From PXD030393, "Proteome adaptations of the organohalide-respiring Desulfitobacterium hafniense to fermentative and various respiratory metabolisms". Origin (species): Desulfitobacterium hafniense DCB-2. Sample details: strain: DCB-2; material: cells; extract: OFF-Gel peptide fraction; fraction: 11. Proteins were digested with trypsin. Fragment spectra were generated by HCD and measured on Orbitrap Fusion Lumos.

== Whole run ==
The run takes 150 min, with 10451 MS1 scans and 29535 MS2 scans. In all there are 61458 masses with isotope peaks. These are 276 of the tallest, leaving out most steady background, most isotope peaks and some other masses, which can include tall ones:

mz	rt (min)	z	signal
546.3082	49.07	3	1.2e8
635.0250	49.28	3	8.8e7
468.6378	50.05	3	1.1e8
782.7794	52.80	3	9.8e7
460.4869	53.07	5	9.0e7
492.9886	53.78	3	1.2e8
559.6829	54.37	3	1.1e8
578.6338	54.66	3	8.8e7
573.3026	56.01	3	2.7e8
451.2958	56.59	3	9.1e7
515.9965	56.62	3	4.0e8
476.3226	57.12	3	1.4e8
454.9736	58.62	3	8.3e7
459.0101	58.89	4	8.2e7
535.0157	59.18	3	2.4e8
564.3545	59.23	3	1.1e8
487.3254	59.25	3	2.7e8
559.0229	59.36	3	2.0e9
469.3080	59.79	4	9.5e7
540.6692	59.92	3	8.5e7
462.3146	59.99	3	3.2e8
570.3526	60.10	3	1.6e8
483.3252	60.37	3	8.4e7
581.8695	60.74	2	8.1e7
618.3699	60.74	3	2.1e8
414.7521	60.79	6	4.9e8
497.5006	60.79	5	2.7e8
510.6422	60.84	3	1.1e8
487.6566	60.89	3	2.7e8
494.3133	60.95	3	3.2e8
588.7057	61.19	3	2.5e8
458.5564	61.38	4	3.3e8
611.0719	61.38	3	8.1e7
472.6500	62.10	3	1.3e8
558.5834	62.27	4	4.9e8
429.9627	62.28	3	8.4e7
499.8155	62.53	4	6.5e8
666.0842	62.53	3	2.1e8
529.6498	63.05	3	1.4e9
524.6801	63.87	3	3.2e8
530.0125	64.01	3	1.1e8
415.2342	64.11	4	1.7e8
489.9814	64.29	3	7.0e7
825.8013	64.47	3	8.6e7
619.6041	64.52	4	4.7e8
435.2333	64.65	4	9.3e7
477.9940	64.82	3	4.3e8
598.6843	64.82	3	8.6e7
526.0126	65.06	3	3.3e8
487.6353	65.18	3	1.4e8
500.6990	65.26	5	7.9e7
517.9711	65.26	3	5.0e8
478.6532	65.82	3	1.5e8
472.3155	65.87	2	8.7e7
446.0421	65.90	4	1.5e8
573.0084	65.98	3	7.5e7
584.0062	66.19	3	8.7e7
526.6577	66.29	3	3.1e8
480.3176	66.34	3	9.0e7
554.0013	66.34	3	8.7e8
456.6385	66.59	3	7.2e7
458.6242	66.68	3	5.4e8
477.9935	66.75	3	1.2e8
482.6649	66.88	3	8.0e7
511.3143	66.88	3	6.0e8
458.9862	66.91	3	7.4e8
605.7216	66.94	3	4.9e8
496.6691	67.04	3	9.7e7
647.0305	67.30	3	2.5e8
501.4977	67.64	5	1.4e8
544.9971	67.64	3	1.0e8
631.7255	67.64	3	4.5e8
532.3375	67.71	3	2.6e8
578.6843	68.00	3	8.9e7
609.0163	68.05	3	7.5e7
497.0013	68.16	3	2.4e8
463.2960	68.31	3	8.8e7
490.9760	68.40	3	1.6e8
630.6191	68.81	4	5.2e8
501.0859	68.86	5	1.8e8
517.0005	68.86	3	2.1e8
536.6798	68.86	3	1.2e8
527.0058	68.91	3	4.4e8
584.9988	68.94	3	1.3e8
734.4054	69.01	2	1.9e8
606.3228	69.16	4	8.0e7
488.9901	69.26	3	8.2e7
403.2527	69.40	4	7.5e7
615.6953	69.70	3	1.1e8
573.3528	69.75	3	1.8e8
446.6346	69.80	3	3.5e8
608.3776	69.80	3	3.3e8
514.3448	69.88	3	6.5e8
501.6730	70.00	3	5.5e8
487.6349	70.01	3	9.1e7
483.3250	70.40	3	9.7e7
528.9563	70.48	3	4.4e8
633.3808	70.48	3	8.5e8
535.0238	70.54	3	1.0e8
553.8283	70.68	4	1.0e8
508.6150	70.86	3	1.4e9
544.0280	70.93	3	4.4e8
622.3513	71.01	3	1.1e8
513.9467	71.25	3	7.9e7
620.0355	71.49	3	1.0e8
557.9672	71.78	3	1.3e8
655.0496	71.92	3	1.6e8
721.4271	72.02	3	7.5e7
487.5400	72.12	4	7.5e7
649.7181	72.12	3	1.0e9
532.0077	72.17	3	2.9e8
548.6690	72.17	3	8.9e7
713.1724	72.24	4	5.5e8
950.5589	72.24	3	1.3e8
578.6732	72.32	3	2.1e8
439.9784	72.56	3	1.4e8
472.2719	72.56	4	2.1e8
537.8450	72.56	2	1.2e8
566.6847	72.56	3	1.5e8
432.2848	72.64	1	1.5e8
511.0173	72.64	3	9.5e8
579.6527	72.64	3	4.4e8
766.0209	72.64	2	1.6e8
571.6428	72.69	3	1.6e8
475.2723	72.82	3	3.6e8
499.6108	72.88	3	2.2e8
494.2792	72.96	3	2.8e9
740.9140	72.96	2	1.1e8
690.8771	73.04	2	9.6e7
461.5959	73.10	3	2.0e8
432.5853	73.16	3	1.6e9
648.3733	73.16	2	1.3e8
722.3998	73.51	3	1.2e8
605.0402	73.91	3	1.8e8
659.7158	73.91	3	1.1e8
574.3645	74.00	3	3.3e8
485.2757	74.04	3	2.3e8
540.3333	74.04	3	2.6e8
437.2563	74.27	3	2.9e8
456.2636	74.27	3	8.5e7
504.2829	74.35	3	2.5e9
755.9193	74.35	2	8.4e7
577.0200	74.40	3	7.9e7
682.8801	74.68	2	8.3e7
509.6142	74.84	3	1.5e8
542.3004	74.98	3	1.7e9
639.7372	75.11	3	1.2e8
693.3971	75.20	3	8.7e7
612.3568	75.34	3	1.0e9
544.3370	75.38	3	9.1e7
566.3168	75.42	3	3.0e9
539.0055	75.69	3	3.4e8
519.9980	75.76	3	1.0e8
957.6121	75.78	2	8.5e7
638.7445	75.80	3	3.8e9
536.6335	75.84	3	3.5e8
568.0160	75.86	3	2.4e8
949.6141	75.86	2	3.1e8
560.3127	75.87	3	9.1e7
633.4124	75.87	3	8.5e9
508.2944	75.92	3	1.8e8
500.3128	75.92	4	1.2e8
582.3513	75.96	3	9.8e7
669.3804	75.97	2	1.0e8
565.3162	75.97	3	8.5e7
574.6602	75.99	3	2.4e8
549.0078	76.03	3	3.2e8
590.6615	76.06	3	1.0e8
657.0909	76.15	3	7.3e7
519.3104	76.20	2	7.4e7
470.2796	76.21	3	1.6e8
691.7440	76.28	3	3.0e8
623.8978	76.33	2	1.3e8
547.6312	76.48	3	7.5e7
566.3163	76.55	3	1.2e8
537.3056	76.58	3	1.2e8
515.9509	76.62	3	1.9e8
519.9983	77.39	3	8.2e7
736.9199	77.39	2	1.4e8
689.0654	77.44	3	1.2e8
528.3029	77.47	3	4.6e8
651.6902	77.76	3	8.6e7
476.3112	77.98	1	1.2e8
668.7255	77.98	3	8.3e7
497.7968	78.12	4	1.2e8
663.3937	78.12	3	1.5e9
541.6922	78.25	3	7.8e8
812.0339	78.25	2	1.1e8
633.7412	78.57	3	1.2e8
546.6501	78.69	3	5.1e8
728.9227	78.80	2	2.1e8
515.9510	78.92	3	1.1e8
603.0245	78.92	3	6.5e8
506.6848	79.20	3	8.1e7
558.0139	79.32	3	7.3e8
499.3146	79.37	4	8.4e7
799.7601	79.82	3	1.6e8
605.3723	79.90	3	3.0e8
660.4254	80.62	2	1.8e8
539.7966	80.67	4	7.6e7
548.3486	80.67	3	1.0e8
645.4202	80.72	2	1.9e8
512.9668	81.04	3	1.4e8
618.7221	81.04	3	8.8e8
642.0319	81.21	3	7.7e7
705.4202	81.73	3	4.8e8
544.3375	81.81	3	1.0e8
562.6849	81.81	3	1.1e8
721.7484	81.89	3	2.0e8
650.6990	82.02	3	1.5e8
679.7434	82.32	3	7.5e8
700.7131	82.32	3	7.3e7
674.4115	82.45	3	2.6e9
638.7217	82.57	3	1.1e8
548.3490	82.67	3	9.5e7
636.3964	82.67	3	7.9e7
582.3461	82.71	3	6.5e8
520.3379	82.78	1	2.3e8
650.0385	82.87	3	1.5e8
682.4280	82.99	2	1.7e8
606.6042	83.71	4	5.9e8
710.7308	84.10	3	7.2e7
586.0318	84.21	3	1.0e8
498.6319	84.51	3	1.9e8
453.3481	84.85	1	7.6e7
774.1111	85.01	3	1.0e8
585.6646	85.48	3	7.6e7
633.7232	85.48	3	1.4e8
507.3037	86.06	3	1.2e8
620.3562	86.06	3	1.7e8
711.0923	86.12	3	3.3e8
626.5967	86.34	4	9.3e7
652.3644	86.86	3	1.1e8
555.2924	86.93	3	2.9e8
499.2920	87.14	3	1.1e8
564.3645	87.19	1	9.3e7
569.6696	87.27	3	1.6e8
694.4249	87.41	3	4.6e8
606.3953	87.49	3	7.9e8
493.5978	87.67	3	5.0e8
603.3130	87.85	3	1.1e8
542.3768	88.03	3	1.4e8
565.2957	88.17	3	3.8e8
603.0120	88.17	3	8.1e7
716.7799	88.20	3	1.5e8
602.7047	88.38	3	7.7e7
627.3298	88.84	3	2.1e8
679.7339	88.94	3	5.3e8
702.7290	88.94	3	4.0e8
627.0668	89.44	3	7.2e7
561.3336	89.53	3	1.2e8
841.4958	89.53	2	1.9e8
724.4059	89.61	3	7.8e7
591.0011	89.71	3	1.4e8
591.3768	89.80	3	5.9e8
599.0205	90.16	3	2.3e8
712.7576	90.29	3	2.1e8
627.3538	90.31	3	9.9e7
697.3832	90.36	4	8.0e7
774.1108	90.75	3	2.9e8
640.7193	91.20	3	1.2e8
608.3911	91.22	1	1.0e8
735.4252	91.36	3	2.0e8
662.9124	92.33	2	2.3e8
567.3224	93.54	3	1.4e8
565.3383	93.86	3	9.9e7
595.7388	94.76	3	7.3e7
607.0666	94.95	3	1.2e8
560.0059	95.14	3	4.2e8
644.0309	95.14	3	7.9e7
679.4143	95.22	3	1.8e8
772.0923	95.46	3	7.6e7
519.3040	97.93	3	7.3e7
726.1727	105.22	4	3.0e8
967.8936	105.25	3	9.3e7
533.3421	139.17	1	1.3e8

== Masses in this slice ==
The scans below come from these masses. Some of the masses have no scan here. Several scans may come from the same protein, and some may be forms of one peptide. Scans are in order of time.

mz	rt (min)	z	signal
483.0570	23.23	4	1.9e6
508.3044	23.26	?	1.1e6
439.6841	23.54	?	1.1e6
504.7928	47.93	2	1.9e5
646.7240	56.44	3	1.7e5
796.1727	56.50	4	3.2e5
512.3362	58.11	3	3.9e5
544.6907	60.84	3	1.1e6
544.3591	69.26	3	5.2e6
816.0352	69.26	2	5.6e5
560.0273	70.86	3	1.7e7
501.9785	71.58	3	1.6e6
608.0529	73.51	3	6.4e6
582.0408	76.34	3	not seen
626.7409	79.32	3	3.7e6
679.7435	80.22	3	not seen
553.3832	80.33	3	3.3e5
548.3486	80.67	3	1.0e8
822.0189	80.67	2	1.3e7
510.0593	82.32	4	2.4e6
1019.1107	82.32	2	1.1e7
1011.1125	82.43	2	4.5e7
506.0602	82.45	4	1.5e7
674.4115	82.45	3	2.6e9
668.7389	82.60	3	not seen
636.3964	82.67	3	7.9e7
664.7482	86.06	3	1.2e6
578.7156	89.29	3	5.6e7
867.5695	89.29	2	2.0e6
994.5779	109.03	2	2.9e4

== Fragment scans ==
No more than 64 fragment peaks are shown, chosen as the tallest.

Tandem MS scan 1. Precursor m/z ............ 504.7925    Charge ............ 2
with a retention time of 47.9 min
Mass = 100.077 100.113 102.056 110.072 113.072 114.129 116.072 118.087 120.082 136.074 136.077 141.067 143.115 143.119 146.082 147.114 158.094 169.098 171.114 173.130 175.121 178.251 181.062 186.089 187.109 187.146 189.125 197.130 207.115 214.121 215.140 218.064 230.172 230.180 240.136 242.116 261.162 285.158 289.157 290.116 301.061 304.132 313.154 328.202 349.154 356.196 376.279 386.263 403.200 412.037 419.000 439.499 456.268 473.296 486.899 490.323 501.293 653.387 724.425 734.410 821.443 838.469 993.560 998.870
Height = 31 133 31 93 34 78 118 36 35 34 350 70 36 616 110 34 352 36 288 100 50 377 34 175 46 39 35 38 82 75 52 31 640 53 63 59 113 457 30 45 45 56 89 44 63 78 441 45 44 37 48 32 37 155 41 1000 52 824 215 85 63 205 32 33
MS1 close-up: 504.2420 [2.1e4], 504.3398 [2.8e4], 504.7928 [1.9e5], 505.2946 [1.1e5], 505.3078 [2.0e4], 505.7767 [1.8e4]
Peak labels: imm Y 136.08; a2 143.12; internal-NA-CO 158.09; b2 171.11; internal-NA 186.09; internal-VN 214.12; intact tag 230.17; b3 285.16; a4 328.20; internal-NAY 349.15; b4 356.20; y1 376.28; y2-NH3 473.30; y2 490.32; y3 653.39; y4 724.43; y5-NH3 821.44; y5 838.47
Likeliest peptide: AVNAYNK(tmt) [near certain]
From: Extracellular ligand-binding receptor (Dhaf_4926, B8G0I4)

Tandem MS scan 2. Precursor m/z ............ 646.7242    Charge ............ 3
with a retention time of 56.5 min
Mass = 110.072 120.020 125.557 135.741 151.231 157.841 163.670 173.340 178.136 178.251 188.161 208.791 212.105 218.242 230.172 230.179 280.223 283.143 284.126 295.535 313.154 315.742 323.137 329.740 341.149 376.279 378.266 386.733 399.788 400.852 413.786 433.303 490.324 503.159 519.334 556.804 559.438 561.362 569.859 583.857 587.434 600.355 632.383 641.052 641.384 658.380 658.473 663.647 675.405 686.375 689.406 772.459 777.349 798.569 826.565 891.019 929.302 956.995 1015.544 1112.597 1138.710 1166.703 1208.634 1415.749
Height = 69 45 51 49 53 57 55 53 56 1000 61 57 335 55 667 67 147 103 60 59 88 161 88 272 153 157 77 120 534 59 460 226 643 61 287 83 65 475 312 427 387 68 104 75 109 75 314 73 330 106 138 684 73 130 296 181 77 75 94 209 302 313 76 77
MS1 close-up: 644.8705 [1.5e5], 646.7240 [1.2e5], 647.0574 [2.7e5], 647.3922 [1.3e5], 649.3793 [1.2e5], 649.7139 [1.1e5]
Peak labels: internal-PN 212.11; intact tag 230.17; internal-PNA 283.14; internal-GEP 284.13; internal-EPN-H2O 323.14; b2(2+) 329.74; internal-EPN 341.15; y1 376.28; b3(2+) 378.27; y6(2+) 386.73; b4(2+) 413.79; y2 433.30; y3 490.32; b7(2+) 519.33; y10(2+) 556.80; a1 559.44; y4 561.36; b8(2+) 583.86; b1 587.43; b9(2+) 632.38; parent-NH3(3+) 641.05; parent-NH3(3+) 13C 641.38; y5-NH3 658.38; b2 658.47; y5 675.41; b10(2+) 689.41; y6 772.46; a4 798.57; b4 826.57; y9 1015.54; y10 1112.60; a8 1138.71; b8 1166.70
Likeliest peptide: (tmt)-K(tmt)APAPGGEPNAGGK(tmt) [near certain]
From: Extracellular ligand-binding receptor (Dhaf_4926, B8G0I4)

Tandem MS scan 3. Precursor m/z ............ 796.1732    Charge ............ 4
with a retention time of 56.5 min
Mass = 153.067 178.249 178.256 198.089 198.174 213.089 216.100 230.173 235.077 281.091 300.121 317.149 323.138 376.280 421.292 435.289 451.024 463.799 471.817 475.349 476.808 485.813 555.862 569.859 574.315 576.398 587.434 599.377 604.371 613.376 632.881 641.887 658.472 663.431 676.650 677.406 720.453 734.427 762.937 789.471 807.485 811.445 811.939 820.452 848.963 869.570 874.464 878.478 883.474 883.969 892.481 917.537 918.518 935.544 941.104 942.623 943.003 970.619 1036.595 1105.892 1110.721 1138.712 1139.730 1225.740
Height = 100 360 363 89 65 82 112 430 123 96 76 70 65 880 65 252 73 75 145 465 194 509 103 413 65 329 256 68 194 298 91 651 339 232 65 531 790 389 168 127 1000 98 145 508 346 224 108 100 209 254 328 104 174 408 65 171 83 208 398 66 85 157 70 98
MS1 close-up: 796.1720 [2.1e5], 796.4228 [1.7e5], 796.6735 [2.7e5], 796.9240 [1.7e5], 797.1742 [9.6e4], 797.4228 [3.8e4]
Peak labels: nothing assigned
Likeliest peptide: unidentified

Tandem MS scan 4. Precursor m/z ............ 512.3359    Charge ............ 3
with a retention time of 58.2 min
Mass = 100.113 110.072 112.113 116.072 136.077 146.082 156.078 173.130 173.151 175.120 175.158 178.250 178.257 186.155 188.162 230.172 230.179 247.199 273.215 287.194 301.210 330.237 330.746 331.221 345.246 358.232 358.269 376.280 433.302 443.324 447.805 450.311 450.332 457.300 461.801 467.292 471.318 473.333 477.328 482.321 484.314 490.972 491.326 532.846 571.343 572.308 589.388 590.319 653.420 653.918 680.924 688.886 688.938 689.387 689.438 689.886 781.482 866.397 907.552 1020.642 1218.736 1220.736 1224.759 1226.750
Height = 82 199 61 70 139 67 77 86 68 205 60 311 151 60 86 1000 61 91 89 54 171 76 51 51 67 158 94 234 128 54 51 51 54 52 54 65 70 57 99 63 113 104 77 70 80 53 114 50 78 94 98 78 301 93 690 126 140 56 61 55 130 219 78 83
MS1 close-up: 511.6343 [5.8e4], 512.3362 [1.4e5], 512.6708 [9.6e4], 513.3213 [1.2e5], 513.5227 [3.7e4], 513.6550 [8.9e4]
Peak labels: intact tag 230.17; a1 330.24; b1 358.23; y1-H2O 358.27; y1 376.28; a2 443.32; b2 471.32; y2 477.33; y4(2+) 482.32; y5(2+) 532.85; y6(2+) 589.39
Likeliest peptide: (tmt)-QITK(tmt)ETK(tmt) [likely]
From: Glutamate--tRNA ligase (gltX, Q250Q8), if the peptide is right

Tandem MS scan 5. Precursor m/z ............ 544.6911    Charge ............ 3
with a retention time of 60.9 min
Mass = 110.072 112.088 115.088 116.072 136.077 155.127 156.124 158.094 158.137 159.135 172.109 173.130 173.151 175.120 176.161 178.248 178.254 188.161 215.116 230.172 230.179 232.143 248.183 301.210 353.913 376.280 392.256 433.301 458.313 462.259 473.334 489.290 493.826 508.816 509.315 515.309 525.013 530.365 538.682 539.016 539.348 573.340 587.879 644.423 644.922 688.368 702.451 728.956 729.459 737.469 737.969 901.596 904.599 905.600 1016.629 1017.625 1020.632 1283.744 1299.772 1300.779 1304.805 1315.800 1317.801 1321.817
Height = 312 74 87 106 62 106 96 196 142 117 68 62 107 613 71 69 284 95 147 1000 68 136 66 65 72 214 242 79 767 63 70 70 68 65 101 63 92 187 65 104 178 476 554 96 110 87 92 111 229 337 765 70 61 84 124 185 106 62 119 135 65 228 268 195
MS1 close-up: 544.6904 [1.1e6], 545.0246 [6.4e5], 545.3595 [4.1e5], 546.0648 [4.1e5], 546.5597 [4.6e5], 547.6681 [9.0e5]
Peak labels: imm R-NH3 112.09; y1-NH3 158.09; y1 175.12; y2-NH3 215.12; intact tag 230.17; y2 232.14; y4 458.31; b3(2+) 530.37; parent-H2O(3+) 538.68; parent-NH3(3+) 539.02; parent-NH3(3+) 13C 539.35; y5 573.34; b4(2+) 587.88; b5(2+) 644.42; b5(2+) 13C 644.92; y6 688.37
Likeliest peptide: (tmt)-K(tmt)K(tmt)DDLIGR [very likely]
From: GAF modulated sigma54 specific transcriptional regulator, Fis family (Dhaf_3148, B8G1B8)

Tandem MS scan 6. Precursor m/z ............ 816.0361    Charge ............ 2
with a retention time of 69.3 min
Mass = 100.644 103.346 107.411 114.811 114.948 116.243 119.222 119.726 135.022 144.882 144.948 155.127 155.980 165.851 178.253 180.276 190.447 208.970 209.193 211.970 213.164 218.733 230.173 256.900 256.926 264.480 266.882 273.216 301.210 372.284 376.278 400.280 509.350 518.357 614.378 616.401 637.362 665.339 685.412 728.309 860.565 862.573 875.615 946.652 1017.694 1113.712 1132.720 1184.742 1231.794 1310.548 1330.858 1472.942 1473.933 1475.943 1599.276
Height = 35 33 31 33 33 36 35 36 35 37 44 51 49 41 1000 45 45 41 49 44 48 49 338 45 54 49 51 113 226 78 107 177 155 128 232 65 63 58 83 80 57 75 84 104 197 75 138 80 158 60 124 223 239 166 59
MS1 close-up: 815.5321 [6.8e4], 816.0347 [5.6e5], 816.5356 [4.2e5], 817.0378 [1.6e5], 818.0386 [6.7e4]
Peak labels: intact tag 230.17; a1 273.22; b1 301.21; a2 372.28; y1 376.28; b2 400.28; y6(2+) 509.35; y3 518.36; b4 614.38; y8(2+) 616.40; b5 685.41; y4 875.62; y5 946.65; y6 1017.69; b7 1113.71; y7 1132.72; b8 1184.74; y8 1231.79; y9 1330.86
Likeliest peptide: (tmt)-AVVDAAK(tmt)AAK(tmt) [near certain]
From: Uncharacterized protein (Dhaf_3720, B8FRH6)

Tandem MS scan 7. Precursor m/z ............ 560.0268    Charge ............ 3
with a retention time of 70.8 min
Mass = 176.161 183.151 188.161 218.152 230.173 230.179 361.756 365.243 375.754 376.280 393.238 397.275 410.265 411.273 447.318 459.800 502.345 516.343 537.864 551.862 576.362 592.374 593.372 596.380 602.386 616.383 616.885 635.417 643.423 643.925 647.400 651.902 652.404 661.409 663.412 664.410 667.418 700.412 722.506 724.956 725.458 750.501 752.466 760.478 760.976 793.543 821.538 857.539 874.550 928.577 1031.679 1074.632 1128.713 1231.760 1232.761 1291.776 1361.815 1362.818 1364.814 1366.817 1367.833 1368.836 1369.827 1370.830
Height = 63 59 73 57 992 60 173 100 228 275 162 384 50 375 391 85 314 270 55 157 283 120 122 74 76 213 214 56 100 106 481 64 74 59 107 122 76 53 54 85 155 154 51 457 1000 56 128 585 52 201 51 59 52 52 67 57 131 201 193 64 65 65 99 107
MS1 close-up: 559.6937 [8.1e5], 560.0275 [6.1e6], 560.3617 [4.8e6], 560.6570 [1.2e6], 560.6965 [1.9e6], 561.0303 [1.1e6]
Peak labels: intact tag 230.17; a1 365.24; b2(2+) 375.75; y1 376.28; b1 393.24; b3(2+) 411.27; y2 447.32; b4(2+) 459.80; b5(2+) 516.34; b6(2+) 551.86; y3 576.36; b7(2+) 616.38; b7(2+) 13C 616.89; y8(2+) 643.42; y8(2+) 13C 643.93; y4 647.40; b8(2+) 651.90; b8(2+) 13C 652.40; a2 722.51; b2 750.50; y5 760.48; a3 793.54; b3 821.54; y6 857.54; y7 928.58; b5 1031.68; b7 1231.76; b7 13C 1232.76
Likeliest peptide: (tmt)-YK(tmt)APLAEAK(tmt) [near certain]
From: tRNA-specific 2-thiouridylase MnmA (mnmA, Q24US9)

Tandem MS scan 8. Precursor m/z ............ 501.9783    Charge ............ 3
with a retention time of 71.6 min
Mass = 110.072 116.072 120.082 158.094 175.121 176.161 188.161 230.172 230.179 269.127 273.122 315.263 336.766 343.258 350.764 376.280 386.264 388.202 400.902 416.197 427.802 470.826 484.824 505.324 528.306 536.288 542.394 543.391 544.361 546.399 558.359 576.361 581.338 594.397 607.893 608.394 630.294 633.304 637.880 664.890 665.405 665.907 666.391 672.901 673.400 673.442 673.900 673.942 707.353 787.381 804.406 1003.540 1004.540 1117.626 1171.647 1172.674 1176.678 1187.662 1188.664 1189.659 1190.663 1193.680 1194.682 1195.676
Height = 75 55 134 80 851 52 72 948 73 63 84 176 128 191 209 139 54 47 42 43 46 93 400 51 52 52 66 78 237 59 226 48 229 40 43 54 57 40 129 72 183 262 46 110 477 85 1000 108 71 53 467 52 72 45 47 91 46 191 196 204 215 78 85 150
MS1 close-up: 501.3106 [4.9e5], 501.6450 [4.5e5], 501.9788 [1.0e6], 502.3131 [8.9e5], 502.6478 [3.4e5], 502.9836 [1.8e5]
Peak labels: imm F 120.08; y1-NH3 158.09; y1 175.12; intact tag 230.17; internal-PGN 269.13; y2-NH3 273.12; a1 315.26; b1 343.26; b2(2+) 350.76; internal-PGNF 416.20; b4(2+) 427.80; b5(2+) 484.82; y4 536.29; b6(2+) 558.36; y8(2+) 581.34; b7(2+) 607.89; b7(2+) 13C 608.39; internal-PGNFVD 630.29; y5-NH3 633.30; b8(2+) 665.41; b8(2+) 13C 665.91; y6 707.35; y7-NH3 787.38; y7 804.41
Likeliest peptide: (tmt)-IK(tmt)PGNFVDR [near certain]
From: tRNA-specific 2-thiouridylase MnmA (mnmA, Q24US9)

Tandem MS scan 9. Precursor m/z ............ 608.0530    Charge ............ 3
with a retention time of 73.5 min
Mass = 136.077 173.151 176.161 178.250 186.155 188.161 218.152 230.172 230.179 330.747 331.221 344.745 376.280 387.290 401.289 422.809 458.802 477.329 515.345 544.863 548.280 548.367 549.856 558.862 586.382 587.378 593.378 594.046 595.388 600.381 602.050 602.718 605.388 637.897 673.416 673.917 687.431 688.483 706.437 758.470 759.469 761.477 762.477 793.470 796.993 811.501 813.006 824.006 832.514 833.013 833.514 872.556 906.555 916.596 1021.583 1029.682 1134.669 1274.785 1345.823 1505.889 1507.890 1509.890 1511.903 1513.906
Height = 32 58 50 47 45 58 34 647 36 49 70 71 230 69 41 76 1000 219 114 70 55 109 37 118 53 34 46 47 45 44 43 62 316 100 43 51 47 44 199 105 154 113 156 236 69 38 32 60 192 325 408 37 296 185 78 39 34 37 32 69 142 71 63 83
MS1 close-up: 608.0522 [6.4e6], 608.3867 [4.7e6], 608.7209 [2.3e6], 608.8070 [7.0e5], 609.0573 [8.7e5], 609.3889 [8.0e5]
Peak labels: intact tag 230.17; b1 331.22; b2(2+) 344.75; y1 376.28; b3(2+) 401.29; b4(2+) 458.80; y2 477.33; b5(2+) 515.35; y3 548.37; b6-H2O(2+) 549.86; b6(2+) 558.86; internal-K(tmt)LD 586.38; y4-H2O 587.38; b7-H2O(2+) 600.38; parent-H2O(3+) 602.05; y4 605.39; b8(2+) 637.90; b9(2+) 673.42; b9(2+) 13C 673.92; b2 688.48; y5 706.44; y6 793.47; y7 906.56; b4 916.60; y8 1021.58; b5 1029.68; y9 1134.67; b8 1274.79; b9 1345.82
Likeliest peptide: (tmt)-TK(tmt)LDLSTGATK(tmt) [near certain]
From: LiaI-LiaF-like transmembrane region domain-containing protein (Dhaf_1234, B8G176)

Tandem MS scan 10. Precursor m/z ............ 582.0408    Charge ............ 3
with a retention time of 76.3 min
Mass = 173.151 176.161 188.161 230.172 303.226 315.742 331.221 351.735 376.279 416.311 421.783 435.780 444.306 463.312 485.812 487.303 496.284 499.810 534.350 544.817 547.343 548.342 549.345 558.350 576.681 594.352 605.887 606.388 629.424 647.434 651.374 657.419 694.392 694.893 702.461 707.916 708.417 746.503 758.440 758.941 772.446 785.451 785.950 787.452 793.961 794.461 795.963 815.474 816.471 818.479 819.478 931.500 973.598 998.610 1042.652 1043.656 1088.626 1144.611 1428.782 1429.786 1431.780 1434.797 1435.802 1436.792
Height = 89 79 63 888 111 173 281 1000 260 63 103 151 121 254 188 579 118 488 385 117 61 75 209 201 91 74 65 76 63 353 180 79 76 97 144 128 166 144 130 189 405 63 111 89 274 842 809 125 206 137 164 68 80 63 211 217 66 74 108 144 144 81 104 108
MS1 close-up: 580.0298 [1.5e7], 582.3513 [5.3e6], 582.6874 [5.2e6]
Peak labels: intact tag 230.17; b2(2+) 351.74; y1 376.28; b4(2+) 435.78; y2 463.31; b5(2+) 499.81; y3 534.35; b6(2+) 549.35; b7(2+) 605.89; b7(2+) 13C 606.39; y4-H2O 629.42; y4 647.43; b2 702.46; y5 746.50; b5 998.61; y8 1042.65; y8 13C 1043.66
Likeliest peptide: (tmt)-K(tmt)DPAQVLASK(tmt) [near certain]
From: Uncharacterized protein (Dhaf_3720, B8FRH6)

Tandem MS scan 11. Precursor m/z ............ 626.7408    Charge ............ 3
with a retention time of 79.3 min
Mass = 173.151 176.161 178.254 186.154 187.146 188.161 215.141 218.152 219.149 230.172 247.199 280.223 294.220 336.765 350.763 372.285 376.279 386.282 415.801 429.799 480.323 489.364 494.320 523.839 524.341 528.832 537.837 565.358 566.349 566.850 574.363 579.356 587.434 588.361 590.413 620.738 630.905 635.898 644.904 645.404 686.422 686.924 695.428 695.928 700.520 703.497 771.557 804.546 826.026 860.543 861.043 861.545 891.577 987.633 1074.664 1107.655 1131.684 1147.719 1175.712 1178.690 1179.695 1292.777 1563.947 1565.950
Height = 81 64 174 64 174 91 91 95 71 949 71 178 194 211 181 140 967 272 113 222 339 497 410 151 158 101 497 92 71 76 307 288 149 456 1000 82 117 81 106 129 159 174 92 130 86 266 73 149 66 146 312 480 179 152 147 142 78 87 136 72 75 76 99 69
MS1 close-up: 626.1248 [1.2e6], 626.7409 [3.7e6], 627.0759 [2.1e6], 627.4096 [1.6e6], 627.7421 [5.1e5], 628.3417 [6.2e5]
Peak labels: internal-TI-CO 187.15; internal-TI 215.14; intact tag 230.17; b1(2+) 294.22; b2(2+) 350.76; y1 376.28; b3(2+) 386.28; b4(2+) 429.80; y2 489.36; b5(2+) 494.32; b6-H2O(2+) 528.83; b6(2+) 537.84; b7-H2O(2+) 579.36; b1 587.43; b7(2+) 588.36; y3 590.41; parent-H2O(3+) 620.74; b8-H2O(2+) 635.90; b8(2+) 644.90; b8(2+) 13C 645.40; b9-H2O(2+) 686.42; b9-H2O(2+) 13C 686.92; b9(2+) 695.43; b9(2+) 13C 695.93; b2 700.52; y4 703.50; b3 771.56; y5 804.55; y6 891.58; b5 987.63; b6 1074.66; y8 1107.66; a7 1147.72; b7 1175.71; y9 1178.69; y9 13C 1179.70
Likeliest peptide: (tmt)-K(tmt)LASESTITLK(tmt) [near certain]
From: Transcriptional regulator, LysR family (Dhaf_4911, B8G0G9)

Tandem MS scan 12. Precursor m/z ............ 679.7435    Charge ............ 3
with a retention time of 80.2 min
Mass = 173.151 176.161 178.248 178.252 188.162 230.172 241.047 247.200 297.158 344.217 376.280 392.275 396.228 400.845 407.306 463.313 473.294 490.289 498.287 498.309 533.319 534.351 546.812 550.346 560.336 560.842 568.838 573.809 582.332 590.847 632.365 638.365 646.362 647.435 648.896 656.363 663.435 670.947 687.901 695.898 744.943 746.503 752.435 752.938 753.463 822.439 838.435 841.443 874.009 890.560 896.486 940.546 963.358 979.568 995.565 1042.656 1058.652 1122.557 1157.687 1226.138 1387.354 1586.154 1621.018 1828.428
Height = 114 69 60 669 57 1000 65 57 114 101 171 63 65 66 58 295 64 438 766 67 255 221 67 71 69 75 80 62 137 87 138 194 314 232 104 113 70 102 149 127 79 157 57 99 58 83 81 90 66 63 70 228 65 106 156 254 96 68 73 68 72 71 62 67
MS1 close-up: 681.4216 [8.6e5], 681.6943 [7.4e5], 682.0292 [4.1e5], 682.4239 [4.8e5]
Peak labels: nothing assigned
Likeliest peptide: no confident match

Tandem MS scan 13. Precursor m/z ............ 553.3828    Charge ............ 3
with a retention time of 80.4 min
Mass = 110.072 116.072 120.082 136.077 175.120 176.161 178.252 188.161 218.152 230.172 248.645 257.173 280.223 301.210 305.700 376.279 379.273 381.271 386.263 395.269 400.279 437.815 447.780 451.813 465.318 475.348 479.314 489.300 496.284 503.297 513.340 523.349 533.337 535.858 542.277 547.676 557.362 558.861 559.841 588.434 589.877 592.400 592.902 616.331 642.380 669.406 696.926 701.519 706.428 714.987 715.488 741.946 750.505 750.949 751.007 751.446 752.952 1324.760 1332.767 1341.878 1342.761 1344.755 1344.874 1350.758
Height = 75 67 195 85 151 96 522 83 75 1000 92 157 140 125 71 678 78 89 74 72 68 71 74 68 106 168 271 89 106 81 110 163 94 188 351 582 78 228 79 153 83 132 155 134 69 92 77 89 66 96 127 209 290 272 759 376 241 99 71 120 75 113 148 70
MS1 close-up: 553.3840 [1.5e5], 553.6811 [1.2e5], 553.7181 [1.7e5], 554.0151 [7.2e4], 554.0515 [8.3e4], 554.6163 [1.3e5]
Peak labels: intact tag 230.17; b1 301.21; y1 376.28; b3(2+) 379.27; b2 400.28; y2 475.35; b5(2+) 479.31; b6(2+) 535.86; y3 588.43; b7(2+) 592.40; b7(2+) 13C 592.90; y4 701.52
Likeliest peptide: (tmt)-AVK(tmt)AEIIVK(tmt) [very likely]
From: YlqD protein (Dhaf_0734, B8FW12)

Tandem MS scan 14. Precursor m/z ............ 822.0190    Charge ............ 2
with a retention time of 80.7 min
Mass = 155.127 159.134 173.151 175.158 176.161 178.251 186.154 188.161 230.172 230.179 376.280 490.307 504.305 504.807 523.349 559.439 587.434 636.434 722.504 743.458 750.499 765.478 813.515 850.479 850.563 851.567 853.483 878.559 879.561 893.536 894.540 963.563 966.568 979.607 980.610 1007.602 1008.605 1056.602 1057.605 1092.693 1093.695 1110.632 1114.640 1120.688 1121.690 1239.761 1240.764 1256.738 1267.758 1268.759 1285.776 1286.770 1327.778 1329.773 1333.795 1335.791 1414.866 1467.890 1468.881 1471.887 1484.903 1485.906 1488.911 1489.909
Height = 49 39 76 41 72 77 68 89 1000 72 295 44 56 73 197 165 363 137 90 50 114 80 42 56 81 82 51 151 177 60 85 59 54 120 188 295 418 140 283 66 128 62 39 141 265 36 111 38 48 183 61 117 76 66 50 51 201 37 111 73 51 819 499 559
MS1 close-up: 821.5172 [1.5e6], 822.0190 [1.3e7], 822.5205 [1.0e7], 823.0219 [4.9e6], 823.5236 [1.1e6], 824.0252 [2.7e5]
Peak labels: intact tag 230.17; y1 376.28; b4(2+) 504.31; y2 523.35; a1 559.44; b1 587.43; y3 636.43; a2 722.50; b2 750.50; y4 765.48; a3 850.56; a3 13C 851.57; b3 878.56; y5 893.54; a4 979.61; b4 1007.60; y6 1056.60; a5 1092.69; b5 1120.69; a6 1239.76; b6 1267.76
Likeliest peptide: (tmt)-K(tmt)YQELFK(tmt) [near certain]
From: Extracellular ligand-binding receptor (Dhaf_4926, B8G0I4)

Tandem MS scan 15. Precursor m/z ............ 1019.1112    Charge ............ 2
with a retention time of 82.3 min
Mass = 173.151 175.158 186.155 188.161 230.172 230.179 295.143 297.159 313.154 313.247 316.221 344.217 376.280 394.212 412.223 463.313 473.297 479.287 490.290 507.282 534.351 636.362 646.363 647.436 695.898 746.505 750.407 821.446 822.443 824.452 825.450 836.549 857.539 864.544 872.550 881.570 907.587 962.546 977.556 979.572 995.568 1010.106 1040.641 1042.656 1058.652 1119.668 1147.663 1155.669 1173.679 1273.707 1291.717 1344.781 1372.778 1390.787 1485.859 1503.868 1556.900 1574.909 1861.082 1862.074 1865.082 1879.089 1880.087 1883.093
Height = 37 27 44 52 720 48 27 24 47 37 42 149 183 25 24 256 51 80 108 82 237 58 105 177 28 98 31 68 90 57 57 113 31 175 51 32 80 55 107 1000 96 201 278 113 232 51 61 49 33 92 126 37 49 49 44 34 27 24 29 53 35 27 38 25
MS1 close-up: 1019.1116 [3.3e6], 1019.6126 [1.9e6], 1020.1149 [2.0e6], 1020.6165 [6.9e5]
Against scan 10, this peptide measures about 293.11 Da heavier. Recurring here: that scan's y1, y2, y3, y4 and y5. Moved by the same mass, divided by the ion's charge: scan 10's b5 to 1291.72 (b7 here), b5(2+) to 646.36 (b7(2+) here), b6(2+) to 695.90 (b8(2+) here).
Peak labels: intact tag 230.17; internal-P(ox)AQ 313.15; a1 316.22; b1 344.22; y1 376.28; internal-P(ox)AQV 412.22; y2 463.31; internal-K(tmt)D 473.30; a2 479.29; b2 507.28; y3 534.35; internal-YK(tmt)D 636.36; b7(2+) 646.36; y4 647.44; b8(2+) 695.90; y5 746.51; a3 836.55; y6-NH3 857.54; b3 864.54; b4-NH3 962.55; b4 979.57; parent-H2O(2+) 1010.11; y8-H2O 1040.64; y8 1058.65; y9-H2O 1155.67; y9 1173.68; b7-H2O 1273.71; b7 1291.72; b8-H2O 1372.78; b8 1390.79; b9-H2O 1485.86; b9 1503.87; b10-H2O 1556.90; b10 1574.91
Likeliest peptide: (tmt)-NYK(tmt)DP(ox)AQVLASK(tmt) [likely]
From: Uncharacterized protein (Dhaf_3720, B8FRH6), if the peptide is right

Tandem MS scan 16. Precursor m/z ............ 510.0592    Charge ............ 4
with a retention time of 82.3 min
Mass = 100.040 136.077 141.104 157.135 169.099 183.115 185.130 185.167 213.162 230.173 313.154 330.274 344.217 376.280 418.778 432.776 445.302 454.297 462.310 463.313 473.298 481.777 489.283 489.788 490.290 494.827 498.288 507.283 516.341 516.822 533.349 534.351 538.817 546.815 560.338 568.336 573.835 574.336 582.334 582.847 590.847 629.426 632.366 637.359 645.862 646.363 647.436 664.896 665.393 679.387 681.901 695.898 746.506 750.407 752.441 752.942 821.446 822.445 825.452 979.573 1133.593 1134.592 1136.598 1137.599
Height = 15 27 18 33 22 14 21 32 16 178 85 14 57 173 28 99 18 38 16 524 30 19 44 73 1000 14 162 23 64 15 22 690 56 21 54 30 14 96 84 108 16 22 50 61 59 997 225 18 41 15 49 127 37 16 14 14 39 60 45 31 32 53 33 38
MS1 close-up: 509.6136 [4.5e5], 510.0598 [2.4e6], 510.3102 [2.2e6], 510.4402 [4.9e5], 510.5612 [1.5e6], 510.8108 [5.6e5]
Relative to scan 10, the neutral mass is about 293.11 Da heavier. The peaks in common include that scan's y1, y2, y3, y4 and y5. Shifted by that mass, divided by the ion's charge: that scan's b4(2+) to 582.33 (b6(2+) here), b5(2+) to 646.36 (b7(2+) here), b6(2+) to 695.90 (b8(2+) here), b7(2+) to 752.44 (b9(2+) here).
Peak labels: imm Y 136.08; internal-LA-CO 157.14; internal-LA 185.13; internal-VL-CO 185.17; internal-VL 213.16; intact tag 230.17; internal-P(ox)AQ 313.15; b1 344.22; y1 376.28; b3(2+) 432.78; y2-H2O 445.30; y2 463.31; internal-K(tmt)D 473.30; b4-NH3(2+) 481.78; b4(2+) 490.29; b2 507.28; y3-H2O 516.34; y3 534.35; b5(2+) 546.82; b6(2+) 582.33; y4-H2O 629.43; b7-H2O(2+) 637.36; b7(2+) 646.36; y4 647.44; b8(2+) 695.90; y5 746.51; b9(2+) 752.44; b9(2+) 13C 752.94; b4 979.57
Likeliest peptide: (tmt)-NYK(tmt)DP(ox)AQVLASK(tmt) [likely]
From: Uncharacterized protein (Dhaf_3720, B8FRH6), if the peptide is right

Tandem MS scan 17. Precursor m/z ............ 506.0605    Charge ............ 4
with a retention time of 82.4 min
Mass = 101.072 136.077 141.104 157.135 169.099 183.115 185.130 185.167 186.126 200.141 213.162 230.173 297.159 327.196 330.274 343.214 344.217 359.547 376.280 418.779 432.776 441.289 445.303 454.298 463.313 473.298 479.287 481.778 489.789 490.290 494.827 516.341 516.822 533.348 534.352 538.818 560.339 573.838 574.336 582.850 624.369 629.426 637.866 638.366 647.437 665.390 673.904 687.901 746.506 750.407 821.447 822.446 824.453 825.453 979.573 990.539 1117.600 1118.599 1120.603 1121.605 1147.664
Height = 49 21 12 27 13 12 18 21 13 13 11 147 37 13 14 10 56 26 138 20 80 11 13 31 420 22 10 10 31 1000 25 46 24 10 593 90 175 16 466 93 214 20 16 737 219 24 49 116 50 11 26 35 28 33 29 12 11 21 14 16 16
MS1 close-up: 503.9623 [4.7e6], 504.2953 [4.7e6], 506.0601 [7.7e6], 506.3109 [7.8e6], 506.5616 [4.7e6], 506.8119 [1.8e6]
Against scan 10, the neutral mass is about 277.11 Da heavier. The peaks in common include scan 10's y1, y2, y3, y4 and y5. Moved by the same mass, divided by the ion's charge: that scan's b2 to 979.57 (b4 here), b2(2+) to 490.29 (b4(2+) here), b4(2+) to 574.34 (b6(2+) here), b5(2+) to 638.37 (b7(2+) here), b6(2+) to 687.90 (b8(2+) here).
Peak labels: imm Q 101.07; imm Y 136.08; internal-PA-CO 141.10; internal-LA-CO 157.14; internal-PA 169.10; internal-LA 185.13; internal-VL-CO 185.17; internal-VL 213.16; intact tag 230.17; internal-PAQ 297.16; b1 344.22; y1 376.28; b3(2+) 432.78; y2-H2O 445.30; y2 463.31; internal-K(tmt)D 473.30; a2 479.29; b4-NH3(2+) 481.78; b4(2+) 490.29; y3-H2O 516.34; y3 534.35; b5(2+) 538.82; b6(2+) 574.34; y4-H2O 629.43; b7(2+) 638.37; y4 647.44; b8(2+) 687.90; y5 746.51; b4 979.57; b6 1147.66
Likeliest peptide: (tmt)-NYK(tmt)DPAQVLASK(tmt) [near certain]
From: Uncharacterized protein (Dhaf_3720, B8FRH6)

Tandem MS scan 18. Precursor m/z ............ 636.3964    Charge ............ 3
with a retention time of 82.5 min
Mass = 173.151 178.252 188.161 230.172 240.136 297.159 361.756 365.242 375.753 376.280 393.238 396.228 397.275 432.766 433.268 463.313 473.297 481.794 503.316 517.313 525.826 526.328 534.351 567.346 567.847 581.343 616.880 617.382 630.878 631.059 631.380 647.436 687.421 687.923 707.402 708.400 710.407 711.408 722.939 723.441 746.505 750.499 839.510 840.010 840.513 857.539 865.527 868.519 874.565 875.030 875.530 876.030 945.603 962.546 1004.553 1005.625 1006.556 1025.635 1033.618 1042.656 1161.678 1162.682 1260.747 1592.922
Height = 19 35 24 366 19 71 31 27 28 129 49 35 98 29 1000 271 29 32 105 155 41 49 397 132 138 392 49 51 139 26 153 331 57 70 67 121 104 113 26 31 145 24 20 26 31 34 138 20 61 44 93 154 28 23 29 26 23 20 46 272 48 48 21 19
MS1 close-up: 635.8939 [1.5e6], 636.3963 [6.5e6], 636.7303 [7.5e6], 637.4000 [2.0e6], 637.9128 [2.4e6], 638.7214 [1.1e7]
Relative to scan 17, this peptide measures about 114.05 Da lighter. The peaks in common include that scan's y1, y2, y3, y4 and y5. Shifted by that mass, divided by the ion's charge: that scan's b3(2+) to 375.75 (b2(2+) here), b4 to 865.53 (b3 here), b4(2+) to 433.27 (b3(2+) here), b5(2+) to 481.79 (b4(2+) here), b6 to 1033.62 (b5 here).
Peak labels: intact tag 230.17; internal-PAQ 297.16; a1 365.24; b2(2+) 375.75; y1 376.28; b1 393.24; internal-PAQV 396.23; b3(2+) 433.27; y2 463.31; internal-K(tmt)D 473.30; b4(2+) 481.79; b5(2+) 517.31; y3 534.35; b6(2+) 581.34; b7(2+) 630.88; b7(2+) 13C 631.38; y4 647.44; b8(2+) 687.42; b8(2+) 13C 687.92; b9(2+) 722.94; b9(2+) 13C 723.44; y5 746.51; b2 750.50; y6-NH3 857.54; b3 865.53; y6 874.57; y7 945.60; a5 1005.63; y8-NH3 1025.64; b5 1033.62; y8 1042.66; b6 1161.68; b6 13C 1162.68; b7 1260.75
Likeliest peptide: (tmt)-YK(tmt)DPAQVLASK(tmt) [near certain]
From: Uncharacterized protein (Dhaf_3720, B8FRH6)

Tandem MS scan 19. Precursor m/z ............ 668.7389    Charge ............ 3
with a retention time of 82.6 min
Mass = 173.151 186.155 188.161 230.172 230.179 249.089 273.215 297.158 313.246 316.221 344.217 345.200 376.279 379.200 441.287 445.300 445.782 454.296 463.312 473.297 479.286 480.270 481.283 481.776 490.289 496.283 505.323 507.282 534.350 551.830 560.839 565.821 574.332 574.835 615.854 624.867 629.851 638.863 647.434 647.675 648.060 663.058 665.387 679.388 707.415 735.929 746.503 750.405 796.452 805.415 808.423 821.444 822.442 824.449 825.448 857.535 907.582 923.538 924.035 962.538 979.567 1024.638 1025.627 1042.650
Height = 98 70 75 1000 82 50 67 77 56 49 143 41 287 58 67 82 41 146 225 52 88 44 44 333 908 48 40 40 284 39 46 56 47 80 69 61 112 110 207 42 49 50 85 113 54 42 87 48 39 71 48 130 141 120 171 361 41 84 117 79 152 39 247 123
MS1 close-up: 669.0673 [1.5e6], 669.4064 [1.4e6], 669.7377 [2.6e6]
Relative to scan 17, this peptide measures about 17.02 Da lighter. Recurring here: scan 17's b4, b4(2+), b6(2+), y1, y2, y3, y4 and y5. Moved by the same mass, divided by the ion's charge: that scan's b7(2+) to 629.85, b8(2+) to 679.39.
Peak labels: intact tag 230.17; a1 316.22; b1 344.22; y1 376.28; internal-PAQ(-nh3)V 379.20; y2-H2O 445.30; y2 463.31; internal-K(tmt)D 473.30; a2 479.29; b4-H2O(2+) 481.28; b4-NH3(2+) 481.78; b4(2+) 490.29; b2 507.28; y3 534.35; b6-NH3(2+) 565.82; b6(2+) 574.33; b7(2+) 629.85; y4 647.43; parent-NH3(3+) 663.06; b8(2+) 679.39; b9(2+) 735.93; y5 746.50; y6 857.54; b4-NH3 962.54; b4 979.57; y8 1025.63
Likeliest peptide: (tmt)-NYK(tmt)DPAQ(-nh3)VLASK(tmt) [likely]
From: Uncharacterized protein (Dhaf_3720, B8FRH6), if the peptide is right

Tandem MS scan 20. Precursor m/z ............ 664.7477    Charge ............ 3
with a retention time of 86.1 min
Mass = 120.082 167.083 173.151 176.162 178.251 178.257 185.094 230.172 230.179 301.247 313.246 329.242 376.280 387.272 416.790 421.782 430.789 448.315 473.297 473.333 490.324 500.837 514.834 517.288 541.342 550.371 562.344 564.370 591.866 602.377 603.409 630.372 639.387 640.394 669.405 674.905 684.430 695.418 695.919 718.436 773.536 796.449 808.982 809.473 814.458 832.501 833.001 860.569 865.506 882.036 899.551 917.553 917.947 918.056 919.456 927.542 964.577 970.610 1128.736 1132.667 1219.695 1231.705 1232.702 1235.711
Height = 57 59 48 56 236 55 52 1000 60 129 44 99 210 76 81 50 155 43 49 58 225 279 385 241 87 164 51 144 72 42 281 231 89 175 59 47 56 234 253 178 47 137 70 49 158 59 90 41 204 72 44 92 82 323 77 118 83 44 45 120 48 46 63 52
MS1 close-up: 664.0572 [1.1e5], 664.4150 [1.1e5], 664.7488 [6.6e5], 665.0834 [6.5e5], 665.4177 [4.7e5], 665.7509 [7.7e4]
Peak labels: imm F 120.08; intact tag 230.17; a1 301.25; b1 329.24; y1 376.28; b3(2+) 387.27; b4-H2O(2+) 421.78; b4(2+) 430.79; y2-NH3 473.30; y2 490.32; b6(2+) 514.83; b7(2+) 564.37; y3 603.41; b9(2+) 695.42; b9(2+) 13C 695.92; y4 718.44; b3 773.54; b11(2+) 808.98; y11(2+) 832.50; y11(2+) 13C 833.00; b4 860.57; y5 865.51; y6 964.58; y8 1132.67; y9 1219.70
Likeliest peptide: (tmt)-VSK(tmt)SPAVFDLNK(tmt) [near certain]
From: Glutamate--tRNA ligase (gltX, Q250Q8)

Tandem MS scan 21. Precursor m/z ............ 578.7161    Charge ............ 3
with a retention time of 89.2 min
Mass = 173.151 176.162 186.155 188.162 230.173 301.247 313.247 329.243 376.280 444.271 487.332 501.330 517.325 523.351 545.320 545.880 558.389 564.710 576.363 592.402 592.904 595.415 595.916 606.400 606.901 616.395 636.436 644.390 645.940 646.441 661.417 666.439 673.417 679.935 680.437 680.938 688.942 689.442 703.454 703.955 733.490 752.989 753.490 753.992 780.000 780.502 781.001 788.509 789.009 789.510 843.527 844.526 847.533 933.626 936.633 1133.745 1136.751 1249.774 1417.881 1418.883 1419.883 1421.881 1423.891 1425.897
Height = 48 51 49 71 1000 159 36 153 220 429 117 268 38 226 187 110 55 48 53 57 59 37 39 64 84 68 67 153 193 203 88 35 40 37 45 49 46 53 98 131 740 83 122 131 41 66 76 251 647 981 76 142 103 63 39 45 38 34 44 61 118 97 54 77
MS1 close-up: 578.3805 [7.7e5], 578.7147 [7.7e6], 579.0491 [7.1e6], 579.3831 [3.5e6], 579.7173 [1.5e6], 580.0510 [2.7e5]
Peak labels: intact tag 230.17; a1 301.25; b1 329.24; y1 376.28; b2 444.27; b5(2+) 501.33; a3 517.33; y2 523.35; b3 545.32; y5(2+) 545.88; internal-TVK(tmt) 558.39; y6(2+) 595.42; y6(2+) 13C 595.92; b7(2+) 606.40; b7(2+) 13C 606.90; a4 616.40; y3 636.44; b4 644.39; y7(2+) 645.94; y7(2+) 13C 646.44; internal-DTVK(tmt) 673.42; b8(2+) 679.94; b8(2+) 13C 680.44; b8(2+) 13C2 680.94; y8(2+) 703.45; y8(2+) 13C 703.96; y4 733.49
Likeliest peptide: (tmt)-VDTVK(tmt)PLFK(tmt) [near certain]
From: Glutamate--tRNA ligase (gltX, Q250Q8)

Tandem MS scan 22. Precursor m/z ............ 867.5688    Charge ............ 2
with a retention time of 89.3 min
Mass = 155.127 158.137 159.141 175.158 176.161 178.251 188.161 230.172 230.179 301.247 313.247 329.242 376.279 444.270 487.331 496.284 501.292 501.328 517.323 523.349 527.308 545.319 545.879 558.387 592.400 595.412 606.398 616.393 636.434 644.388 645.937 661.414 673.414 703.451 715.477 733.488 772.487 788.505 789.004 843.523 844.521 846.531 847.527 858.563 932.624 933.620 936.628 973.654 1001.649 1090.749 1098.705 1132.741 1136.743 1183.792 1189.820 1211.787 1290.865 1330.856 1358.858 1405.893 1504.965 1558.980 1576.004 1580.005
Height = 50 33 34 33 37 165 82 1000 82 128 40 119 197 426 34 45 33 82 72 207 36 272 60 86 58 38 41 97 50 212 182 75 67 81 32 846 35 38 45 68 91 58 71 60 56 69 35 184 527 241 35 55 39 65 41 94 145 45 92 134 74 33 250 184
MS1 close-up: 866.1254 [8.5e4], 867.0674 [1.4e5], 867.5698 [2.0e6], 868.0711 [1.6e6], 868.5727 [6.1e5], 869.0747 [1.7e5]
Same neutral mass as scan 21, in a different charge state and at about the same time. Shared peaks include scan 21's y1, y2, y3, y4, y5(2+), y6(2+), y7(2+) and y8(2+).
Peak labels: intact tag 230.17; a1 301.25; b1 329.24; y1 376.28; b2 444.27; b5(2+) 501.33; a3 517.32; y2 523.35; b3-H2O 527.31; b3 545.32; y5(2+) 545.88; internal-TVK(tmt) 558.39; y6(2+) 595.41; b7(2+) 606.40; a4 616.39; y3 636.43; b4 644.39; y7(2+) 645.94; internal-DTVK(tmt) 673.41; y8(2+) 703.45; y4-H2O 715.48; y4 733.49; parent-H2O(2+) 858.56; a5 973.65; b5 1001.65; y5 1090.75; b6 1098.71; a7 1183.79; y6 1189.82; b7 1211.79; y7 1290.87; a8 1330.86; b8 1358.86; y8 1405.89
Likeliest peptide: (tmt)-VDTVK(tmt)PLFK(tmt) [near certain]
From: Glutamate--tRNA ligase (gltX, Q250Q8)

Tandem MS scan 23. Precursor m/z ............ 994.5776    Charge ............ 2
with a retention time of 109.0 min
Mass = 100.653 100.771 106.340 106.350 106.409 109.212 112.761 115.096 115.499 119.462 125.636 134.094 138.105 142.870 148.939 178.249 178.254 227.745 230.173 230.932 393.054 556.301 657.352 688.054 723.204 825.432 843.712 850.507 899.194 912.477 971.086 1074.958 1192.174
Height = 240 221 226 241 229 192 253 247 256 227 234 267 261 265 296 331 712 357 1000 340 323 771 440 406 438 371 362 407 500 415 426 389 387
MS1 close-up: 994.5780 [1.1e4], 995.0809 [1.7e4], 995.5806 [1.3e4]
Peak labels: intact tag 230.17; b2 556.30; b3 657.35; y5 850.51; b6 912.48
Likeliest peptide: (tmt)-YYTPASLIFQQAK(tmt) [likely]
From: Extracellular ligand-binding receptor (Dhaf_4926, B8G0I4), if the peptide is right

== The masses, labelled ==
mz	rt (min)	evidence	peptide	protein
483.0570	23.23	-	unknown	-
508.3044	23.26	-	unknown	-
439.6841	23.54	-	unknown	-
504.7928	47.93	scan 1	AVNAYNK(tmt)	Extracellular ligand-binding receptor (B8G0I4)
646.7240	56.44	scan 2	(tmt)-K(tmt)APAPGGEPNAGGK(tmt)	Extracellular ligand-binding receptor (B8G0I4)
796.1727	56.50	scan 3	unknown	-
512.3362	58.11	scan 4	(tmt)-QITK(tmt)ETK(tmt) (uncertain)	gltX, if the peptide is right
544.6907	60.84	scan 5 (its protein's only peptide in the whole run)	(tmt)-K(tmt)K(tmt)DDLIGR	GAF modulated sigma54 specific transcriptional regulator, Fis family (B8G1B8) (rests on one peptide)
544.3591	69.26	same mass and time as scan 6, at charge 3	(tmt)-AVVDAAK(tmt)AAK(tmt)	Uncharacterized protein (B8FRH6)
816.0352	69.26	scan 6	(tmt)-AVVDAAK(tmt)AAK(tmt)	Uncharacterized protein (B8FRH6)
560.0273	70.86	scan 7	(tmt)-YK(tmt)APLAEAK(tmt)	mnmA
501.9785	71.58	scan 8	(tmt)-IK(tmt)PGNFVDR	mnmA
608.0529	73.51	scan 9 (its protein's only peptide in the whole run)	(tmt)-TK(tmt)LDLSTGATK(tmt)	LiaI-LiaF-like transmembrane region domain-containing protein (B8G176) (rests on one peptide)
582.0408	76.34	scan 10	(tmt)-K(tmt)DPAQVLASK(tmt)	Uncharacterized protein (B8FRH6)
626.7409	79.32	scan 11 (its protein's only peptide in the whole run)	(tmt)-K(tmt)LASESTITLK(tmt)	Transcriptional regulator, LysR family (B8G0G9) (rests on one peptide)
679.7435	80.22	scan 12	unknown	-
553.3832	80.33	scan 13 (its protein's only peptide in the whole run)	(tmt)-AVK(tmt)AEIIVK(tmt)	YlqD protein (B8FW12) (rests on one peptide)
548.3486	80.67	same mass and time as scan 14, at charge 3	(tmt)-K(tmt)YQELFK(tmt)	Extracellular ligand-binding receptor (B8G0I4)
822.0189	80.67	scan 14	(tmt)-K(tmt)YQELFK(tmt)	Extracellular ligand-binding receptor (B8G0I4)
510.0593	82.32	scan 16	(tmt)-NYK(tmt)DP(ox)AQVLASK(tmt) (uncertain)	Uncharacterized protein (B8FRH6), if the peptide is right
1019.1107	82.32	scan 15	(tmt)-NYK(tmt)DP(ox)AQVLASK(tmt) (uncertain)	Uncharacterized protein (B8FRH6), if the peptide is right
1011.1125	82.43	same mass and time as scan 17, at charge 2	(tmt)-NYK(tmt)DPAQVLASK(tmt)	Uncharacterized protein (B8FRH6)
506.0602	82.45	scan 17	(tmt)-NYK(tmt)DPAQVLASK(tmt)	Uncharacterized protein (B8FRH6)
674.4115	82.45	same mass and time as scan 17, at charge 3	(tmt)-NYK(tmt)DPAQVLASK(tmt)	Uncharacterized protein (B8FRH6)
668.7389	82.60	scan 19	(tmt)-NYK(tmt)DPAQ(-nh3)VLASK(tmt) (uncertain)	Uncharacterized protein (B8FRH6), if the peptide is right
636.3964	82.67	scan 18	(tmt)-YK(tmt)DPAQVLASK(tmt)	Uncharacterized protein (B8FRH6)
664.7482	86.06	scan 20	(tmt)-VSK(tmt)SPAVFDLNK(tmt)	gltX
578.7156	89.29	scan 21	(tmt)-VDTVK(tmt)PLFK(tmt)	gltX
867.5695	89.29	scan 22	(tmt)-VDTVK(tmt)PLFK(tmt)	gltX
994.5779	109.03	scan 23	(tmt)-YYTPASLIFQQAK(tmt) (uncertain)	Extracellular ligand-binding receptor (B8G0I4), if the peptide is right

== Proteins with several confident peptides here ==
- Scans 1, 2 and 14: 3 peptides of Extracellular ligand-binding receptor (Dhaf_4926, B8G0I4). These scans cover residues 26-39, 99-105 and 308-314 of its 396 residues. Scan 23 may belong here too.
- Scans 6, 10, 17 and 18: 4 peptides of Uncharacterized protein (Dhaf_3720, B8FRH6). These scans cover residues 92-103 and 174-183 of its 183 residues. Scans 15, 16 and 19 may belong here too.
- Scans 7 and 8: 2 peptides of tRNA-specific 2-thiouridylase MnmA (mnmA, Q24US9). These scans cover residues 223-231 and 311-319 of its 370 residues.
- Scans 20, 21 and 22: 2 peptides of Glutamate--tRNA ligase (gltX, Q250Q8). These scans cover residues 304-315 and 423-431 of its 488 residues. Scan 4 may belong here too.